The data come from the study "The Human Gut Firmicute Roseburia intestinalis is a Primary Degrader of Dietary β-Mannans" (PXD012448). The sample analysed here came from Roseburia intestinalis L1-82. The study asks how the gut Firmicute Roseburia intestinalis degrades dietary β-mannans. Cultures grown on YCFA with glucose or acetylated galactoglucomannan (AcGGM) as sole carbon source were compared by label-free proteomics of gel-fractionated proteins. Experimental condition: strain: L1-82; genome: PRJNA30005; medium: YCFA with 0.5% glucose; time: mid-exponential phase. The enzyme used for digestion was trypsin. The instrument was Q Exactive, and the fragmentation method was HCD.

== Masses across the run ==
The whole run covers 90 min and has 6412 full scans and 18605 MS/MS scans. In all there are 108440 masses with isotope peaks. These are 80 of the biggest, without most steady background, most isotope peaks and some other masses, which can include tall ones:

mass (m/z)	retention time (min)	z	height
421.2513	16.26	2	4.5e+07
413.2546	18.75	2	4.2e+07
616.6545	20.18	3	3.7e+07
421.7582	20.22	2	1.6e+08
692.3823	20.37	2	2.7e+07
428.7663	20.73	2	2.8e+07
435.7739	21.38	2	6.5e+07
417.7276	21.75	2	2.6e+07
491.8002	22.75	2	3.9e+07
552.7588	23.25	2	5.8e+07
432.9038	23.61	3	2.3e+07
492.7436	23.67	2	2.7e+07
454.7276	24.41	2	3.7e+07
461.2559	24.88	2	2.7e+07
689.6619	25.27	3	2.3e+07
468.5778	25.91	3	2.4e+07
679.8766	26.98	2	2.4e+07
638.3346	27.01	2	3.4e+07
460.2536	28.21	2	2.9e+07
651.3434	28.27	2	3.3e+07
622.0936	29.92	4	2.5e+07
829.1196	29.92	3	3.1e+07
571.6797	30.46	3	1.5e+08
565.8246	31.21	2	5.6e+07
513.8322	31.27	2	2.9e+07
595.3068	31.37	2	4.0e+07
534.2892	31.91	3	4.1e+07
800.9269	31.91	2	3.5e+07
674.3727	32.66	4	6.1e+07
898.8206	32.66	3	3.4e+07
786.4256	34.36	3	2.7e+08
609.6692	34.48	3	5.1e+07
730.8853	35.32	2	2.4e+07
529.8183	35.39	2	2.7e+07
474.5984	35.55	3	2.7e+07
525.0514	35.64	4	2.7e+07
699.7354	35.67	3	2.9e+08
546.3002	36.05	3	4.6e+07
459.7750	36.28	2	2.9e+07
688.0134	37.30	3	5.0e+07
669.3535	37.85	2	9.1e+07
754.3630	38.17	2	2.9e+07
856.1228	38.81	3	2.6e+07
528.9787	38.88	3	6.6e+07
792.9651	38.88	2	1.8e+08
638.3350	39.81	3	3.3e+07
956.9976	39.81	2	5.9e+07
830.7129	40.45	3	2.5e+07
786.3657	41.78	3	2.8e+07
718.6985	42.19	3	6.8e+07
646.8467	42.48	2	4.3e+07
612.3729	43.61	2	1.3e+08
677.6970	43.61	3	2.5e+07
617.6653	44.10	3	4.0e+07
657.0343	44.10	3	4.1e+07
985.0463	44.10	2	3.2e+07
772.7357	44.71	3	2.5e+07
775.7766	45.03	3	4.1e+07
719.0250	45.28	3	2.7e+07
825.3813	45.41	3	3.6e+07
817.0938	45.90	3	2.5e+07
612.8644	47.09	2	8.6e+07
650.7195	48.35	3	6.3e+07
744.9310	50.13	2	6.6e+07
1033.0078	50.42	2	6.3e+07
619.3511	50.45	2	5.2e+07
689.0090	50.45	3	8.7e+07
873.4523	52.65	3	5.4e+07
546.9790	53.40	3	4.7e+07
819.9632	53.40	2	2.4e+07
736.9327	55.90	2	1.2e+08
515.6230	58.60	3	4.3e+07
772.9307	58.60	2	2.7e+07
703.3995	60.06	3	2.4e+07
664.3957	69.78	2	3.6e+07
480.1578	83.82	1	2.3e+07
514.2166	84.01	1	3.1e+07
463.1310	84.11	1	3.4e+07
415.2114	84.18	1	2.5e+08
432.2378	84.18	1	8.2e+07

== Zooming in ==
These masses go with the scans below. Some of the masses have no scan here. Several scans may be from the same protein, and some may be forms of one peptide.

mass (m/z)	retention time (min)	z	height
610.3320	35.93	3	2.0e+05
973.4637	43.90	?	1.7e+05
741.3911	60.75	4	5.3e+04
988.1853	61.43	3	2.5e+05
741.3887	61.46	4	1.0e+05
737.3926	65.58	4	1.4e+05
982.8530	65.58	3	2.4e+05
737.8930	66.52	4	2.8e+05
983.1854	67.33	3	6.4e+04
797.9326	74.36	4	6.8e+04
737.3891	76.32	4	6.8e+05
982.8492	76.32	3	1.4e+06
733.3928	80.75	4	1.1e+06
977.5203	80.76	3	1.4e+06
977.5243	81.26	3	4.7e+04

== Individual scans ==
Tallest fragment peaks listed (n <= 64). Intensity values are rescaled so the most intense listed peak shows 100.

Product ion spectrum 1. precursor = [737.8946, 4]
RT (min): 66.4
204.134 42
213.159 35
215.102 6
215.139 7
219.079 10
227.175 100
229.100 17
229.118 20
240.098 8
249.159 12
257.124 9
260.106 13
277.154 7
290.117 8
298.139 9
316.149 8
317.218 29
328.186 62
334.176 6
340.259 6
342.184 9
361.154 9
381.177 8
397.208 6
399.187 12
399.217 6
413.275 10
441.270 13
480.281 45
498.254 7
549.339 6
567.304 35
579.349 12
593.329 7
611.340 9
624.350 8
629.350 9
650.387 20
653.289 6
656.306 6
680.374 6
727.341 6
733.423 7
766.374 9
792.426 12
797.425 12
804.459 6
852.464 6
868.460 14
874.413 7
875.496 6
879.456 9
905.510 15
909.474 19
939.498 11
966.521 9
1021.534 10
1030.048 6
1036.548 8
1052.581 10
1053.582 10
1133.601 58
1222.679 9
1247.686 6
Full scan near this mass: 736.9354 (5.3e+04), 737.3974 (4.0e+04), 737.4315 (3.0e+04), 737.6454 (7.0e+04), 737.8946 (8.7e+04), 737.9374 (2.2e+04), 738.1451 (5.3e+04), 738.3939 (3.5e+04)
Peaks accounted for:
204.134,y2 +GK
317.218,y3 +I
480.281,y4 +Y
579.349,y5 +V
650.387,y6 +A
797.425,y7 +M(+15.99)
399.217,y7^2
868.460,y8 +A
939.498,y9 +A
1052.581,y10 +L
1222.679,y12 +GI
680.374,y13^2 +H
909.474,y17^2
1030.048,y19^2 +QI
213.159,b2 +IV
328.186,b3 +D
441.270,b4 +L
629.350,b6 +ST
733.423,y7-CH4SO
804.459,y8-CH4SO
875.496,y9-CH4SO
792.426,y15-H2O^2
1021.534,y19-NH3^2
611.340,b6-H2O
413.275,a4
215.102,int VD
215.139,int TI
219.079,int AM(+15.99)
227.175,int IL
229.118,int DL
249.159,int YI-CO
257.124,int QQ
260.106,int MQ
277.154,int YI
290.117,int AAM(+15.99)
298.139,int DLS-H2O
316.149,int DLS
334.176,int AVY
361.154,int TMQ
1053.582,y10+i
Putative peptide: IVDLSTMQQIDTIEHGILAAM(+15.99)AVYIGK as its M+2 isotope 98%
Protein: Pantothenate synthetase (panC, C7GCJ0)

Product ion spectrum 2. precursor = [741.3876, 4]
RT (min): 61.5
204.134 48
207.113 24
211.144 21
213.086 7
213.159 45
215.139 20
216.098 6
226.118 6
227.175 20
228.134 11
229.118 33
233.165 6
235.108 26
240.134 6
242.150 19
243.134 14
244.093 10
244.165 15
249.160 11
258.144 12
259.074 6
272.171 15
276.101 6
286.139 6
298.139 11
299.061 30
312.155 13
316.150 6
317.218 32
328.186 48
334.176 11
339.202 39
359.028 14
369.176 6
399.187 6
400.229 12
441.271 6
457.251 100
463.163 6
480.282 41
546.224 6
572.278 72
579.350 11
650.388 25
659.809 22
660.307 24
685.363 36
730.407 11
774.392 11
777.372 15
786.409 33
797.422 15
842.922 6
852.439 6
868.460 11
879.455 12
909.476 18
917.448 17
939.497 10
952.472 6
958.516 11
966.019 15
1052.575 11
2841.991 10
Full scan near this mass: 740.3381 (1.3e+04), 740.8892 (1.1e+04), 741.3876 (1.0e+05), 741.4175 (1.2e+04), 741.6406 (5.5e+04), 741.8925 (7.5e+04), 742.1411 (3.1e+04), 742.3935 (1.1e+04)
Peaks accounted for:
204.134,y2 +GK
317.218,y3 +I
480.282,y4 +Y
579.350,y5 +V
650.388,y6 +A
797.422,y7 +M(+15.99)
868.460,y8 +A
939.497,y9 +A
1052.575,y10 +L
909.476,y17^2
966.019,y18^2 +I
213.159,b2 +IV
328.186,b3 +D
441.271,b4 +L
298.139,int DLS-H2O
316.150,int DLS
334.176,int AVY
Putative peptide: IVDLSTM(+15.99)QQIDTIEHGILAAM(+15.99)AVYIGK 99%
Protein: Pantothenate synthetase (panC, C7GCJ0)

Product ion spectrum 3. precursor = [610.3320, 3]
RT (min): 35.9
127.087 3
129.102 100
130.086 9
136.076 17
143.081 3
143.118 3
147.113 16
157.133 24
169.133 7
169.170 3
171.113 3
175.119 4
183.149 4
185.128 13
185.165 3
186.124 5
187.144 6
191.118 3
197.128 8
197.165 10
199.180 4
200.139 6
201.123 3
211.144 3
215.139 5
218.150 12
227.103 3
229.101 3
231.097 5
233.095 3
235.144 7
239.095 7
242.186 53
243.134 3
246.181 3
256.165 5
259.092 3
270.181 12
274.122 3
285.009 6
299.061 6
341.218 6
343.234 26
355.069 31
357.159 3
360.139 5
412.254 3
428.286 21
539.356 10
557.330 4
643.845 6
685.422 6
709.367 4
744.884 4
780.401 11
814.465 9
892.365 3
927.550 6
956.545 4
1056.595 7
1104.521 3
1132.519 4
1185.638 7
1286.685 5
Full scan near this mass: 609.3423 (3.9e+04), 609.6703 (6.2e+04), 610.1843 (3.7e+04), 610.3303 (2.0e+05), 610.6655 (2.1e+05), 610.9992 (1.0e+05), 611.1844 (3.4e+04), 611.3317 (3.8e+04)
Peaks accounted for:
147.113,y1 +K
218.150,y2 +A
428.286,y4 +PL
557.330,y5 +E
685.422,y6 +K
814.465,y7 +E
927.550,y8 +I
1056.595,y9 +E
1185.638,y10 +E
1286.685,y11 +T
643.845,y11^2
709.367,y12^2 +M
744.884,y13^2 +A
780.401,y14^2 +A
270.181,b2 +(+57.02)-VI
341.218,b3 +A
412.254,b4 +A
130.086,y1-NH3
200.139,y2-H2O
201.123,y2-NH3
129.102,a1
242.186,a2
143.081,int AA
157.133,int IA-CO
183.149,int PL-CO
185.128,int IA
211.144,int PL
215.139,int EI-CO
227.103,int EP
231.097,int TE
233.095,int MT
243.134,int EI
256.165,int IAA
259.092,int EE
274.122,int AAM
360.139,int TEE
Putative peptide: (+57.02)-VIAAMTEEIEKEPLAK 70% or anything else 30%
Protein: Pantothenate synthetase (panC, C7GCJ0), if the peptide is right

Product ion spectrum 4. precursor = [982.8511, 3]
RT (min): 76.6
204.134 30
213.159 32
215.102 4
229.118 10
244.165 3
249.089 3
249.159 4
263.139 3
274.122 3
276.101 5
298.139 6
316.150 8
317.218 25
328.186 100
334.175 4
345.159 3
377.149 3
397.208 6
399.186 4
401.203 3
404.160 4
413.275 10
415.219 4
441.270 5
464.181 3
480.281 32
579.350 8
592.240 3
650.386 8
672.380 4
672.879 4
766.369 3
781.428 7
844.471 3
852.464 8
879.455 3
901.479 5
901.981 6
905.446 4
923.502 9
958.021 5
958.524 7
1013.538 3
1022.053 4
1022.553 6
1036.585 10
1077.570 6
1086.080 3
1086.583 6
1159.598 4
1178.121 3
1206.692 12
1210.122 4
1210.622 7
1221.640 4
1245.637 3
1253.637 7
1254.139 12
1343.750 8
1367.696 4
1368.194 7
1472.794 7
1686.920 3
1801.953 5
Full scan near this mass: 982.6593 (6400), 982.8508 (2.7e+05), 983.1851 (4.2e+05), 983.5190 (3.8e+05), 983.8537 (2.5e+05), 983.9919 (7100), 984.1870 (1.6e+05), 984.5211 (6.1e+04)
Relative to scan 2, this peptide measures about 15.99 Da lighter. Shared peaks include that scan's b2, b3, b4, y2, y3, y4, y5 and y6. Shifted by that mass, divided by the ion's charge: scan 2's y7 to 781.428, y8 to 852.464, y9 to 923.502, y10 to 1036.585, y17^2 to 901.479.
Peaks accounted for:
204.134,y2 +GK
317.218,y3 +I
480.281,y4 +Y
579.350,y5 +V
650.386,y6 +A
781.428,y7 +M
852.464,y8 +A
923.502,y9 +A
1036.585,y10 +L
1206.692,y12 +GI
1343.750,y13 +H
672.380,y13^2
1472.794,y14 +E
1686.920,y16 +TI
1801.953,y17 +D
901.479,y17^2
958.021,y18^2 +I
1022.053,y19^2 +Q
1086.080,y20^2 +Q
1159.598,y21^2 +M(+15.99)
1210.122,y22^2 +T
1253.637,y23^2 +S
1367.696,y25^2 +DL
213.159,b2 +IV
328.186,b3 +D
441.270,b4 +L
1013.538,y19-NH3^2
1077.570,y20-NH3^2
1178.121,y22-CH4SO^2
1221.640,y23-CH4SO^2
413.275,a4
215.102,int VD
229.118,int DL
249.089,int TM(+15.99)
263.139,int VY
274.122,int AAM
276.101,int M(+15.99)Q
298.139,int DLS-H2O
316.150,int DLS
334.175,int AVY
345.159,int AAMA
377.149,int TM(+15.99)Q
404.160,int M(+15.99)QQ
415.219,int VDLS
464.181,int STM(+15.99)Q
672.879,y13^2+i
901.981,y17^2+i
958.524,y18^2+i
1022.553,y19^2+i
1086.583,y20^2+i
1210.622,y22^2+i
1254.139,y23^2+i
1368.194,y25^2+i
Putative peptide: IVDLSTM(+15.99)QQIDTIEHGILAAMAVYIGK 99%
Protein: Pantothenate synthetase (panC, C7GCJ0)

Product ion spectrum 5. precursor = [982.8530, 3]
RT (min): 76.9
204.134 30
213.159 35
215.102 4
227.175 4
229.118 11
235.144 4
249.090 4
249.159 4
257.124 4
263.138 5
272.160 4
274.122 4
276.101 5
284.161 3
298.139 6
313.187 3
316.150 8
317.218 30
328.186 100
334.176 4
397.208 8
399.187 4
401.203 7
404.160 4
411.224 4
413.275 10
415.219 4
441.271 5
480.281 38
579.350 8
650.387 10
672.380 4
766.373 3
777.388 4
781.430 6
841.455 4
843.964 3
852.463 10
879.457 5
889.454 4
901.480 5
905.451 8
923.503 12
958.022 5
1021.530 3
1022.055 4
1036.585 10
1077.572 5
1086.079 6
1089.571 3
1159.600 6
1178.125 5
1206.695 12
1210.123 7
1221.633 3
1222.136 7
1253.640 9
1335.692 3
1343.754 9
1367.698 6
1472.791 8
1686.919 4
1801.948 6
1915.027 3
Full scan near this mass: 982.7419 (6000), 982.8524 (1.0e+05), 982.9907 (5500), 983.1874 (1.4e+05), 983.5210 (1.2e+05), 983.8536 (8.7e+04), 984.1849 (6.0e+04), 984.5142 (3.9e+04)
Same precursor as scan 4 and at about the same time. Recurring here: scan 4's y17^2, y18^2, y19^2, y20^2, y21^2, y22^2, y23^2 and y25^2.
Peaks accounted for:
204.134,y2 +GK
317.218,y3 +I
480.281,y4 +Y
579.350,y5 +V
650.387,y6 +A
781.430,y7 +M
852.463,y8 +A
923.503,y9 +A
1036.585,y10 +L
1206.695,y12 +GI
1343.754,y13 +H
672.380,y13^2
1472.791,y14 +E
1686.919,y16 +TI
843.964,y16^2
1801.948,y17 +D
901.480,y17^2
1915.027,y18 +I
958.022,y18^2
1022.055,y19^2 +Q
1086.079,y20^2 +Q
1159.600,y21^2 +M(+15.99)
1210.123,y22^2 +T
1253.640,y23^2 +S
1367.698,y25^2 +DL
213.159,b2 +IV
328.186,b3 +D
441.271,b4 +L
1077.572,y20-NH3^2
1178.125,y22-CH4SO^2
1221.633,y23-CH4SO^2
1335.692,y25-CH4SO^2
413.275,a4
215.102,int VD
227.175,int IL
229.118,int DL
235.144,int VY-CO
249.090,int TM(+15.99)
257.124,int QQ
263.138,int VY
274.122,int AAM
276.101,int M(+15.99)Q
298.139,int DLS-H2O
316.150,int DLS
334.176,int AVY
404.160,int M(+15.99)QQ
415.219,int VDLS
1222.136,y23-CH4SO^2+i
Putative peptide: IVDLSTM(+15.99)QQIDTIEHGILAAMAVYIGK 99%
Protein: Pantothenate synthetase (panC, C7GCJ0)

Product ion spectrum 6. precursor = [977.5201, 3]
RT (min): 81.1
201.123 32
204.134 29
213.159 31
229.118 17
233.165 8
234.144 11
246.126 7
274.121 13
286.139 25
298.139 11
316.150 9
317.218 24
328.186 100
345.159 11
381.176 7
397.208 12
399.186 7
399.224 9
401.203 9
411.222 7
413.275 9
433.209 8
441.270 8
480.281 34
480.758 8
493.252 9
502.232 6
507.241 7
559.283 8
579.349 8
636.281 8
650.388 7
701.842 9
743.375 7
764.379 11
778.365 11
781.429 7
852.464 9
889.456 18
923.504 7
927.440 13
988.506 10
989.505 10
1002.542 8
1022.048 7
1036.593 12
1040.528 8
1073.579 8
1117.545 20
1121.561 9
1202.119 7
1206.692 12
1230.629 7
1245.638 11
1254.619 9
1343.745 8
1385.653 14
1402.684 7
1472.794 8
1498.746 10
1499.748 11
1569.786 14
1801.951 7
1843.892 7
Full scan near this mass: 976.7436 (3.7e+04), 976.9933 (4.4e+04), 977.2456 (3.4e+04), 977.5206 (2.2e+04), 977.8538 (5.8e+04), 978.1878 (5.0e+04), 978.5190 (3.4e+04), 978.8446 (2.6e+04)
Compared with scan 4, the neutral mass is about 15.99 Da lighter. Shared peaks include scan 4's y8, y9, y10, y12, y13, y14, y17 and y19^2. Moved by the same mass, divided by the ion's charge: that scan's y22^2 to 1202.119, y23^2 to 1245.638.
Peaks accounted for:
204.134,y2 +GK
317.218,y3 +I
480.281,y4 +Y
579.349,y5 +V
650.388,y6 +A
781.429,y7 +M
852.464,y8 +A
923.504,y9 +A
1036.593,y10 +L
1206.692,y12 +GI
1343.745,y13 +H
1472.794,y14 +E
1801.951,y17 +DTI
1022.048,y19^2 +QI
1202.119,y22^2 +TMQ
1245.638,y23^2 +S
213.159,b2 +IV
328.186,b3 +D
441.270,b4 +L
1569.786,b14-H2O
413.275,a4
201.123,int LS
229.118,int DL
274.121,int AAM
298.139,int DLS-H2O
316.150,int DLS
345.159,int AAMA
433.209,int LSTM
Putative peptide: IVDLSTMQQIDTIEHGILAAMAVYIGK 99%
Protein: Pantothenate synthetase (panC, C7GCJ0)
Probably mixed in: LGANHPMGPLELGDFIGLDIC(+57.02)LAIMDVLYKETGDSK, 4+, precursor 976.49. Ions: y2 234.144, b5 493.252, y5 507.241, y6 636.281, y7 764.379, b8 778.365, y8 927.440, b10 988.506, y9 1040.528, b11 1117.545, b12 1230.629, y11 1254.619, y12 1385.653, b14 1402.684, y13 1498.746

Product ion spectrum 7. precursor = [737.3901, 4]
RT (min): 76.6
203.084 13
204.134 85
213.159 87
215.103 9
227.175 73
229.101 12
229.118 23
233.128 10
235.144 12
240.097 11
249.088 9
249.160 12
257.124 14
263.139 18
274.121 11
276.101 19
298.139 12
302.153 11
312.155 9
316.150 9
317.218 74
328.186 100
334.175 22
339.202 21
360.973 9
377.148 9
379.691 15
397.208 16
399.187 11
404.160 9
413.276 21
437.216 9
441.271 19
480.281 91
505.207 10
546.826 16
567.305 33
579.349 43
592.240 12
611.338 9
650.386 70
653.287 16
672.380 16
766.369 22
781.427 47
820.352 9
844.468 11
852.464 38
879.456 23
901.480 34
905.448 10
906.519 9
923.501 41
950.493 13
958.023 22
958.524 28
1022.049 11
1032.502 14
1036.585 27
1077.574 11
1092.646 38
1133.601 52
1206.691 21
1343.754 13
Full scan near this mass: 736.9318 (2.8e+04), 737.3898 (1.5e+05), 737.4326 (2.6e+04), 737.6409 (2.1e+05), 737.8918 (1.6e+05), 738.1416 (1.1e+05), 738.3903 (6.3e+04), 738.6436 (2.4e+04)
Same neutral mass as scan 4, at another charge and at about the same time. The peaks in common include that scan's y9, y10, y12, y13, y13^2, y17^2, y18^2 and y19^2.
Peaks accounted for:
204.134,y2 +GK
317.218,y3 +I
480.281,y4 +Y
579.349,y5 +V
650.386,y6 +A
781.427,y7 +M
852.464,y8 +A
923.501,y9 +A
1036.585,y10 +L
1206.691,y12 +GI
1343.754,y13 +H
672.380,y13^2
901.480,y17^2
958.023,y18^2 +I
1022.049,y19^2 +Q
213.159,b2 +IV
328.186,b3 +D
441.271,b4 +L
1032.502,b9
1077.574,y20-NH3^2
611.338,b6-H2O
413.276,a4
203.084,int AM
215.103,int VD
227.175,int IL
229.118,int DL
235.144,int VY-CO
249.088,int TM(+15.99)
257.124,int QQ
263.139,int VY
274.121,int AAM
276.101,int M(+15.99)Q
298.139,int DLS-H2O
302.153,int MAV
316.150,int DLS
334.175,int AVY
377.148,int TM(+15.99)Q
404.160,int M(+15.99)QQ
437.216,int IEHG
505.207,int TM(+15.99)QQ
958.524,y18^2+i
Putative peptide: IVDLSTM(+15.99)QQIDTIEHGILAAMAVYIGK 99%
Protein: Pantothenate synthetase (panC, C7GCJ0)

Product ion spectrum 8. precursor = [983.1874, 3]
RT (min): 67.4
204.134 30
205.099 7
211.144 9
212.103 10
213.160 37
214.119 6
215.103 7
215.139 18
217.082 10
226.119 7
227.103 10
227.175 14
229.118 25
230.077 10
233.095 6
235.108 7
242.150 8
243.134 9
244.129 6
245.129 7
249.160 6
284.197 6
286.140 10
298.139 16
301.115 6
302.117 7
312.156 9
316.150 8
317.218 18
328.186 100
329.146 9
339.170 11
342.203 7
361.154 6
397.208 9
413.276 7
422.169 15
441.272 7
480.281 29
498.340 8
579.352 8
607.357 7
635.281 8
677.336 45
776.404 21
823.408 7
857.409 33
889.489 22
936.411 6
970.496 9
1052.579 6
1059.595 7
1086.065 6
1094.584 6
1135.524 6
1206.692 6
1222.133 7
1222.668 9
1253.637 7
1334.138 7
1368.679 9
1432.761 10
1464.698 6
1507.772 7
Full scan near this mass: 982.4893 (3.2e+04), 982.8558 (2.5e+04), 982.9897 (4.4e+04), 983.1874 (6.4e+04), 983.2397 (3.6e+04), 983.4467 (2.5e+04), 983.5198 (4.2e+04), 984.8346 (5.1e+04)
Peaks accounted for:
204.134,y2 +GK
317.218,y3 +I
480.281,y4 +Y
579.352,y5 +V
1052.579,y10
1253.637,y23^2
213.160,b2 +IV
328.186,b3 +D
441.272,b4 +L
413.276,a4
284.197,int GIL
298.139,int DLS-H2O
316.150,int DLS
361.154,int TMQ
Putative peptide: IVDLSTMQQIDTIEHGILAAM(+15.99)AVYIGK as its M+1 isotope 75% or IVDLSTM(+15.99)QQIDTIEHGILAAMAVYIGK as its M+1 isotope 15%
Protein: Pantothenate synthetase (panC, C7GCJ0)

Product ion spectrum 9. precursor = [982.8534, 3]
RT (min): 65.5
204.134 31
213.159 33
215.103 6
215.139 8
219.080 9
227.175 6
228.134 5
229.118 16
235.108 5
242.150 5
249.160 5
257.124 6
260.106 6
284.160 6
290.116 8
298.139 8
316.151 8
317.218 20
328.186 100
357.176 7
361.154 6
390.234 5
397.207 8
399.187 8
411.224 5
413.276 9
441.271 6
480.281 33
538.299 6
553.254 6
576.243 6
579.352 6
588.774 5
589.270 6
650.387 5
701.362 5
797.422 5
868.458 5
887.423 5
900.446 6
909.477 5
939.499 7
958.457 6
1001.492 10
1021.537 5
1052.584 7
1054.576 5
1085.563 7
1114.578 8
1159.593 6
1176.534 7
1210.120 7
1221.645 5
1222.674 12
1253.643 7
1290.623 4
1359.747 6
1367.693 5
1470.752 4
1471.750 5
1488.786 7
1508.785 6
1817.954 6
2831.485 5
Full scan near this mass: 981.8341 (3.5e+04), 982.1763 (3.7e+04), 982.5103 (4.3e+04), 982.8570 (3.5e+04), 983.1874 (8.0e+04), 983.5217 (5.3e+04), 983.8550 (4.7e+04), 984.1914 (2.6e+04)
The same precursor as scan 5, but 11 min earlier. A modification may sit on another residue here, which would move the fragments between the two sites. Shared peaks include that scan's y3, y4, y5, y6, y21^2, y22^2, y23^2 and y25^2.
Peaks accounted for:
204.134,y2 +GK
317.218,y3 +I
480.281,y4 +Y
579.352,y5 +V
650.387,y6 +A
797.422,y7 +M(+15.99)
868.458,y8 +A
939.499,y9 +A
1052.584,y10 +L
1359.747,y13 +HGI
1488.786,y14 +E
1817.954,y17 +DTI
909.477,y17^2
1159.593,y21^2
1210.120,y22^2 +T
1253.643,y23^2 +S
1367.693,y25^2 +DL
213.159,b2 +IV
328.186,b3 +D
441.271,b4 +L
1471.750,y14-NH3
1021.537,y19-NH3^2
1085.563,y20-NH3^2
1221.645,y23-CH4SO^2
413.276,a4
215.103,int VD
215.139,int TI
219.080,int AM(+15.99)
227.175,int IL
229.118,int DL
242.150,int QI
257.124,int QQ
260.106,int MQ
290.116,int AAM(+15.99)
298.139,int DLS-H2O
316.151,int DLS
357.176,int QID
361.154,int TMQ
Putative peptide: IVDLSTMQQIDTIEHGILAAM(+15.99)AVYIGK 99%
Protein: Pantothenate synthetase (panC, C7GCJ0)

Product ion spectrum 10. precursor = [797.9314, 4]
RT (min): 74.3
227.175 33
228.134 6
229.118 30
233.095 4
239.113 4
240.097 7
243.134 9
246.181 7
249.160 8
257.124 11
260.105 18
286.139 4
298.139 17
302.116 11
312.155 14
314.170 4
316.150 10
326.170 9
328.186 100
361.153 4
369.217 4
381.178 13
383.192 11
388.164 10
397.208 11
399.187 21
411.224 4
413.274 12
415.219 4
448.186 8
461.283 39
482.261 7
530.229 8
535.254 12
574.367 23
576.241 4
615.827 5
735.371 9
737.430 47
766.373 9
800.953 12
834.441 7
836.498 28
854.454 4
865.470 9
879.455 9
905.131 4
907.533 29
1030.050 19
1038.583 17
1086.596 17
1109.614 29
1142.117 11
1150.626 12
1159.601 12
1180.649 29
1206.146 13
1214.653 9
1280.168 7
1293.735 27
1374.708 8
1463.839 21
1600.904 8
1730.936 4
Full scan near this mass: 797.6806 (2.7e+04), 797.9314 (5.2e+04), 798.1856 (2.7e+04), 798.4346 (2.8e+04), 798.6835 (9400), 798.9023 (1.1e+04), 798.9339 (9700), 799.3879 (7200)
Peaks accounted for:
461.283,y4
574.367,y5 +I
737.430,y6 +Y
369.217,y6^2
836.498,y7 +V
907.533,y8 +A
1038.583,y9 +M
1109.614,y10 +A
1180.649,y11 +A
1293.735,y12 +L
1463.839,y14 +GI
1600.904,y15 +H
800.953,y15^2
865.470,y16^2 +E
1030.050,y19^2 +DTI
1086.596,y20^2 +I
1150.626,y21^2 +Q
1214.653,y22^2 +Q
1280.168,y23^2 +M
328.186,b3 +IVD
1142.117,y21-NH3^2
1206.146,y22-NH3^2
227.175,int IL
229.118,int DL
233.095,int TM
243.134,int IE
257.124,int QQ
260.105,int MQ
298.139,int DLS-H2O
316.150,int DLS
361.153,int TMQ
388.164,int MQQ
415.219,int VDLS
448.186,int STMQ
Putative peptide: IVDLSTMQQIDTIEHGILAAMAVYIGKTR as its M+1 isotope 98%
Protein: Pantothenate synthetase (panC, C7GCJ0)

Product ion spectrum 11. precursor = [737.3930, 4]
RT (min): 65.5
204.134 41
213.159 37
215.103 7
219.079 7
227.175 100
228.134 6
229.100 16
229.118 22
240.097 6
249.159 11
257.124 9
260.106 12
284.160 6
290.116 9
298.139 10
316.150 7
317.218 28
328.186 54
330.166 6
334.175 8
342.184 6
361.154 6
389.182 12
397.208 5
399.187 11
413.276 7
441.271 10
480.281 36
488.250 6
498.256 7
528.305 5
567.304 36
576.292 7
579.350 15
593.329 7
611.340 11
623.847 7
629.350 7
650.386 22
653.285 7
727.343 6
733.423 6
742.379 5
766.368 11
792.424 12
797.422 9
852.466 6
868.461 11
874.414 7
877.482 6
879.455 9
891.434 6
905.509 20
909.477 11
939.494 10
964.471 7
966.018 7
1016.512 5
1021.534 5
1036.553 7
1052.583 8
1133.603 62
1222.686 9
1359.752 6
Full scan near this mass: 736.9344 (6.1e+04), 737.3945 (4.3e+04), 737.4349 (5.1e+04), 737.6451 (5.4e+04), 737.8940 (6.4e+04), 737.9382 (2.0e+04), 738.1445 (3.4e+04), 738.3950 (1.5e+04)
The same neutral mass as scan 9, at another charge and at about the same time. Recurring here: scan 9's y5, y6, y7, y8, y9, y10, y13 and y17^2.
Peaks accounted for:
204.134,y2 +GK
317.218,y3 +I
480.281,y4 +Y
579.350,y5 +V
650.386,y6 +A
797.422,y7 +M(+15.99)
868.461,y8 +A
939.494,y9 +A
1052.583,y10 +L
1222.686,y12 +GI
1359.752,y13 +H
909.477,y17^2
966.018,y18^2 +I
213.159,b2 +IV
328.186,b3 +D
441.271,b4 +L
528.305,b5 +S
629.350,b6 +T
1016.512,b9 +MQQ
891.434,b16^2
733.423,y7-CH4SO
877.482,y17-CH4SO^2
1021.534,y19-NH3^2
611.340,b6-H2O
742.379,b7-H2O
413.276,a4
215.103,int VD
219.079,int AM(+15.99)
229.118,int DL
257.124,int QQ
260.106,int MQ
290.116,int AAM(+15.99)
298.139,int DLS-H2O
316.150,int DLS
330.166,int IDT
334.175,int AVY
361.154,int TMQ
389.182,int AM(+15.99)AV
Putative peptide: IVDLSTMQQIDTIEHGILAAM(+15.99)AVYIGK 99%
Protein: Pantothenate synthetase (panC, C7GCJ0)
Probably mixed in: ILIPMINEAAFIK, 2+, precursor 736.93. Ions: b2 227.175, y7 792.424, y8 905.509, y9 1036.553, y10 1133.603

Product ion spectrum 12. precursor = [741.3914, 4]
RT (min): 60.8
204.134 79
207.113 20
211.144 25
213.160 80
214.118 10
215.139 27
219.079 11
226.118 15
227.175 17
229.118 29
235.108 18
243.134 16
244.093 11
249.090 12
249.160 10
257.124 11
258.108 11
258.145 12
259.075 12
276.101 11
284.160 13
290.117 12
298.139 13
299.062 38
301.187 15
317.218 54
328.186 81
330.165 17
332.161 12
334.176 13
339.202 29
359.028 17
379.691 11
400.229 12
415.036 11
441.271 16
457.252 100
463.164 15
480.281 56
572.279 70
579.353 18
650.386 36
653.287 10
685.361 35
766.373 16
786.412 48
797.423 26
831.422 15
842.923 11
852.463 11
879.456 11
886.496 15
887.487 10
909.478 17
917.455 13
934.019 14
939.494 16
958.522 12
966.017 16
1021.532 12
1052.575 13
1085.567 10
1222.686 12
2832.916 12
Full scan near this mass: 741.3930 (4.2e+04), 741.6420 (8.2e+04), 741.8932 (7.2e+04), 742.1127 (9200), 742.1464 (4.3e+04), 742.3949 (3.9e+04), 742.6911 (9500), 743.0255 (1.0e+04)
The same precursor as scan 2. Shared peaks include scan 2's y4, y5, y6, y7, y9, y10, y17^2 and y18^2.
Peaks accounted for:
204.134,y2 +GK
317.218,y3 +I
480.281,y4 +Y
579.353,y5 +V
650.386,y6 +A
797.423,y7 +M(+15.99)
939.494,y9 +AA
1052.575,y10 +L
1222.686,y12 +GI
909.478,y17^2
966.017,y18^2 +I
917.455,y25^3
213.160,b2 +IV
328.186,b3 +D
441.271,b4 +L
934.019,y18-CH4SO^2
1021.532,y19-NH3^2
1085.567,y20-NH3^2
290.117,int AAM(+15.99)
330.165,int IDT
334.176,int AVY
Putative peptide: IVDLSTM(+15.99)QQIDTIEHGILAAM(+15.99)AVYIGK 99%
Protein: Pantothenate synthetase (panC, C7GCJ0)

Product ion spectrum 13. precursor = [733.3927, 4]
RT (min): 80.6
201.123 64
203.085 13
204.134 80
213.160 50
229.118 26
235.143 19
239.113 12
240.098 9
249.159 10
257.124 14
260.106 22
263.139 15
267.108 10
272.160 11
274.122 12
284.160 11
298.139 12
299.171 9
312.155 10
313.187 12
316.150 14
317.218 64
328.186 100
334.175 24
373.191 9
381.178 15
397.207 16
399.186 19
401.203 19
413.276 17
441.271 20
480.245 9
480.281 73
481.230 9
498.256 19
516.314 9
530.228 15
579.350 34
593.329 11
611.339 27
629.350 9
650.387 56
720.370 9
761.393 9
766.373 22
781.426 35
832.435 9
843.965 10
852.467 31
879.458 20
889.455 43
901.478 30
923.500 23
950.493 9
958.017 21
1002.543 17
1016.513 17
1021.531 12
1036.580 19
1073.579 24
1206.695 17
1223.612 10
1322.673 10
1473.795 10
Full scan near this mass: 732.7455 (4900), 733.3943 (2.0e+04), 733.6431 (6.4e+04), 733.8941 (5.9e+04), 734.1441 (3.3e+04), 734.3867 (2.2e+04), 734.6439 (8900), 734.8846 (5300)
The same neutral mass as scan 6, at another charge. Recurring here: that scan's y4, y5, y6, y7, y8, y9, y10 and y12.
Peaks accounted for:
204.134,y2 +GK
317.218,y3 +I
480.281,y4 +Y
579.350,y5 +V
650.387,y6 +A
781.426,y7 +M
852.467,y8 +A
923.500,y9 +A
1036.580,y10 +L
1206.695,y12 +GI
843.965,y16^2
901.478,y17^2 +D
958.017,y18^2 +I
213.160,b2 +IV
328.186,b3 +D
441.271,b4 +L
629.350,b6 +ST
1016.513,b9 +MQQ
611.339,b6-H2O
413.276,a4
203.085,int AM
229.118,int DL
235.143,int VY-CO
239.113,int EH-CO
257.124,int QQ
260.106,int MQ
263.139,int VY
267.108,int EH
274.122,int AAM
298.139,int DLS-H2O
316.150,int DLS
334.175,int AVY
373.191,int AMAV
Putative peptide: IVDLSTMQQIDTIEHGILAAMAVYIGK 99%
Protein: Pantothenate synthetase (panC, C7GCJ0)
Probably mixed in: SLAEIAMSYGYVYVAQIALGANMAQAVK, 4+, precursor 733.88. Ions: b2 201.123, b3 272.160, b4 401.203, y5 516.314, y7 761.393, y8 832.435, y9 889.455, y10 1002.543, y11 1073.579

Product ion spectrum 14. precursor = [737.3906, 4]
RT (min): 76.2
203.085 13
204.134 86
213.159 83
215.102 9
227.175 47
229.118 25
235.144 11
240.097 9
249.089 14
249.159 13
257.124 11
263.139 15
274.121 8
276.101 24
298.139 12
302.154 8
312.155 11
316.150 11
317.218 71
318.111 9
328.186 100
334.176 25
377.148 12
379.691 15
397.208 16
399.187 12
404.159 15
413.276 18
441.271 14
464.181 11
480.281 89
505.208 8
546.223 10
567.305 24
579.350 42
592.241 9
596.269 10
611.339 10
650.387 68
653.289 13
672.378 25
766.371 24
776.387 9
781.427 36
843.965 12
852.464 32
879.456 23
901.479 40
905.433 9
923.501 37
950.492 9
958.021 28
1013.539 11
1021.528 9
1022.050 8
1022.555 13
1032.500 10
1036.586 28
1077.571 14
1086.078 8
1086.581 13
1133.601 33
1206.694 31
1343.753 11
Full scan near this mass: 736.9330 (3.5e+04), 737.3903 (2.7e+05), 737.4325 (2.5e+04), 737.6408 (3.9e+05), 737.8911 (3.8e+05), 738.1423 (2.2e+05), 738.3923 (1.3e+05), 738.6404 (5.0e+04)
The same neutral mass as scan 4, in a different charge state and at about the same time. The peaks in common include that scan's y10, y12, y13, y13^2, y17^2, y18^2, y19^2 and y20^2.
Peaks accounted for:
204.134,y2 +GK
317.218,y3 +I
480.281,y4 +Y
579.350,y5 +V
650.387,y6 +A
781.427,y7 +M
852.464,y8 +A
923.501,y9 +A
1036.586,y10 +L
1206.694,y12 +GI
1343.753,y13 +H
672.378,y13^2
843.965,y16^2 +TIE
901.479,y17^2 +D
958.021,y18^2 +I
1022.050,y19^2 +Q
1086.078,y20^2 +Q
213.159,b2 +IV
328.186,b3 +D
441.271,b4 +L
776.387,b7 +STM(+15.99)
1032.500,b9 +QQ
1013.539,y19-NH3^2
1077.571,y20-NH3^2
611.339,b6-H2O
413.276,a4
203.085,int AM
215.102,int VD
227.175,int IL
229.118,int DL
235.144,int VY-CO
249.089,int TM(+15.99)
257.124,int QQ
263.139,int VY
274.121,int AAM
276.101,int M(+15.99)Q
298.139,int DLS-H2O
302.154,int MAV
316.150,int DLS
334.176,int AVY
377.148,int TM(+15.99)Q
404.159,int M(+15.99)QQ
464.181,int STM(+15.99)Q
505.208,int TM(+15.99)QQ
1022.555,y19^2+i
1086.581,y20^2+i
Putative peptide: IVDLSTM(+15.99)QQIDTIEHGILAAMAVYIGK 99%
Protein: Pantothenate synthetase (panC, C7GCJ0)

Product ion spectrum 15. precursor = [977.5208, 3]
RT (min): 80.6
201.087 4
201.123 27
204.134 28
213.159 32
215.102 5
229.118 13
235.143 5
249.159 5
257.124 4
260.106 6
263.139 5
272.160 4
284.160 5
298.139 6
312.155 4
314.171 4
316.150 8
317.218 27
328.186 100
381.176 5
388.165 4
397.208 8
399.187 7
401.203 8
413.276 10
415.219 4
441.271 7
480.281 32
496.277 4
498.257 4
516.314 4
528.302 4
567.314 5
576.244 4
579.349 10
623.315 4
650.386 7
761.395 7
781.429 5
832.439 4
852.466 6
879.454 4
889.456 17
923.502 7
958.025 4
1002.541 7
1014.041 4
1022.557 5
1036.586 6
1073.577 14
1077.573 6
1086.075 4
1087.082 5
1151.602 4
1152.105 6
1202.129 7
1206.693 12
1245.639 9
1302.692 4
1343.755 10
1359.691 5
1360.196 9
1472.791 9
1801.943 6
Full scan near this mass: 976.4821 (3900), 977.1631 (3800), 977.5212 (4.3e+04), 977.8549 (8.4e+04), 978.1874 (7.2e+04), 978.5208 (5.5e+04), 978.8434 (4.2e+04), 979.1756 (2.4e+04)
The same neutral mass as scan 13, at another charge and at about the same time. Shared peaks include that scan's y5, y6, y7, y8, y9, y10, y12 and y18^2.
Peaks accounted for:
204.134,y2 +GK
317.218,y3 +I
480.281,y4 +Y
579.349,y5 +V
650.386,y6 +A
781.429,y7 +M
852.466,y8 +A
923.502,y9 +A
1036.586,y10 +L
1206.693,y12 +GI
1343.755,y13 +H
1472.791,y14 +E
1801.943,y17 +DTI
958.025,y18^2 +I
1086.075,y20^2 +QQ
1151.602,y21^2 +M
1202.129,y22^2 +T
1245.639,y23^2 +S
1359.691,y25^2 +DL
213.159,b2 +IV
328.186,b3 +D
441.271,b4 +L
528.302,b5 +S
1077.573,y20-NH3^2
413.276,a4
201.123,int LS
215.102,int VD
229.118,int DL
235.143,int VY-CO
257.124,int QQ
260.106,int MQ
263.139,int VY
298.139,int DLS-H2O
316.150,int DLS
388.165,int MQQ
415.219,int VDLS
1152.105,y21^2+i
1360.196,y25^2+i
Putative peptide: IVDLSTMQQIDTIEHGILAAMAVYIGK 99%
Protein: Pantothenate synthetase (panC, C7GCJ0)

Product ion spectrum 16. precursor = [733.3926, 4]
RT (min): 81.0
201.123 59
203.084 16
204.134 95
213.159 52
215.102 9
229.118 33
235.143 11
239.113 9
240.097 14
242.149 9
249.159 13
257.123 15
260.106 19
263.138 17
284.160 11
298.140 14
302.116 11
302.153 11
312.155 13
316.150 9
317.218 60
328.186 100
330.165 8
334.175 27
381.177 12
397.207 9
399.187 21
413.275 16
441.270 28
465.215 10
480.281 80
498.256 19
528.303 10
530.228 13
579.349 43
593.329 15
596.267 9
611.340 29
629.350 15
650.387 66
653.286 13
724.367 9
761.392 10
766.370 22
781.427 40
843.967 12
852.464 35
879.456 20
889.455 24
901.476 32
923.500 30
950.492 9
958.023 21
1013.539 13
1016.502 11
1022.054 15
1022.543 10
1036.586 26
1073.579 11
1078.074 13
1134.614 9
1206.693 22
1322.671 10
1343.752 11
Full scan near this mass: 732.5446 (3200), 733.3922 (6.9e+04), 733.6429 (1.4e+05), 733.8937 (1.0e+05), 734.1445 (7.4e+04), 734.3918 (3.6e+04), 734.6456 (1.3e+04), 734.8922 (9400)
The same precursor as scan 13 and at about the same time. The peaks in common include that scan's y7, y8, y9, y10, y12, y16^2, y17^2 and y18^2.
Peaks accounted for:
204.134,y2 +GK
317.218,y3 +I
480.281,y4 +Y
579.349,y5 +V
650.387,y6 +A
781.427,y7 +M
852.464,y8 +A
923.500,y9 +A
1036.586,y10 +L
1206.693,y12 +GI
1343.752,y13 +H
843.967,y16^2 +TIE
901.476,y17^2 +D
958.023,y18^2 +I
1022.054,y19^2 +Q
213.159,b2 +IV
328.186,b3 +D
441.270,b4 +L
528.303,b5 +S
629.350,b6 +T
1016.502,b9 +MQQ
1013.539,y19-NH3^2
611.340,b6-H2O
413.275,a4
201.123,int LS
203.084,int AM
215.102,int VD
229.118,int DL
235.143,int VY-CO
242.149,int QI
257.123,int QQ
260.106,int MQ
263.138,int VY
298.140,int DLS-H2O
302.153,int MAV
312.155,int IDT-H2O
316.150,int DLS
330.165,int IDT
334.175,int AVY
465.215,int MAVY
Putative peptide: IVDLSTMQQIDTIEHGILAAMAVYIGK 99%
Protein: Pantothenate synthetase (panC, C7GCJ0)

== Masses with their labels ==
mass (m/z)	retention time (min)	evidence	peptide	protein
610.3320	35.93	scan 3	(+57.02)-VIAAMTEEIEKEPLAK (uncertain)	panC, if the peptide is right
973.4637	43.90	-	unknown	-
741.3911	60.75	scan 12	IVDLSTM(+15.99)QQIDTIEHGILAAM(+15.99)AVYIGK	panC
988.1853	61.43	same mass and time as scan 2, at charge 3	IVDLSTM(+15.99)QQIDTIEHGILAAM(+15.99)AVYIGK	panC
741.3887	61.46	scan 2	IVDLSTM(+15.99)QQIDTIEHGILAAM(+15.99)AVYIGK	panC
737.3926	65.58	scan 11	IVDLSTMQQIDTIEHGILAAM(+15.99)AVYIGK	panC
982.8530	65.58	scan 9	IVDLSTMQQIDTIEHGILAAM(+15.99)AVYIGK	panC
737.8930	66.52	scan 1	IVDLSTMQQIDTIEHGILAAM(+15.99)AVYIGK as its M+2 isotope	panC
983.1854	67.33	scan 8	IVDLSTMQQIDTIEHGILAAM(+15.99)AVYIGK as its M+1 isotope (site uncertain)	panC
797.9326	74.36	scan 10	IVDLSTMQQIDTIEHGILAAMAVYIGKTR as its M+1 isotope	panC
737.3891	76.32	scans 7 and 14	IVDLSTM(+15.99)QQIDTIEHGILAAMAVYIGK	panC
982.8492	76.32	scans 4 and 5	IVDLSTM(+15.99)QQIDTIEHGILAAMAVYIGK	panC
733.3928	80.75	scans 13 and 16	IVDLSTMQQIDTIEHGILAAMAVYIGK	panC
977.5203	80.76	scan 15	IVDLSTMQQIDTIEHGILAAMAVYIGK	panC
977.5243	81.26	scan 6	IVDLSTMQQIDTIEHGILAAMAVYIGK	panC

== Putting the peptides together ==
- Scans 1, 2, 4, 5, 6, 7, 8, 9, 10, 11, 12, 13, 14, 15 and 16: 2 peptides of Pantothenate synthetase (panC, C7GCJ0). These scans cover residues 244-272 of its 281 residues. Scan 3 may belong here too.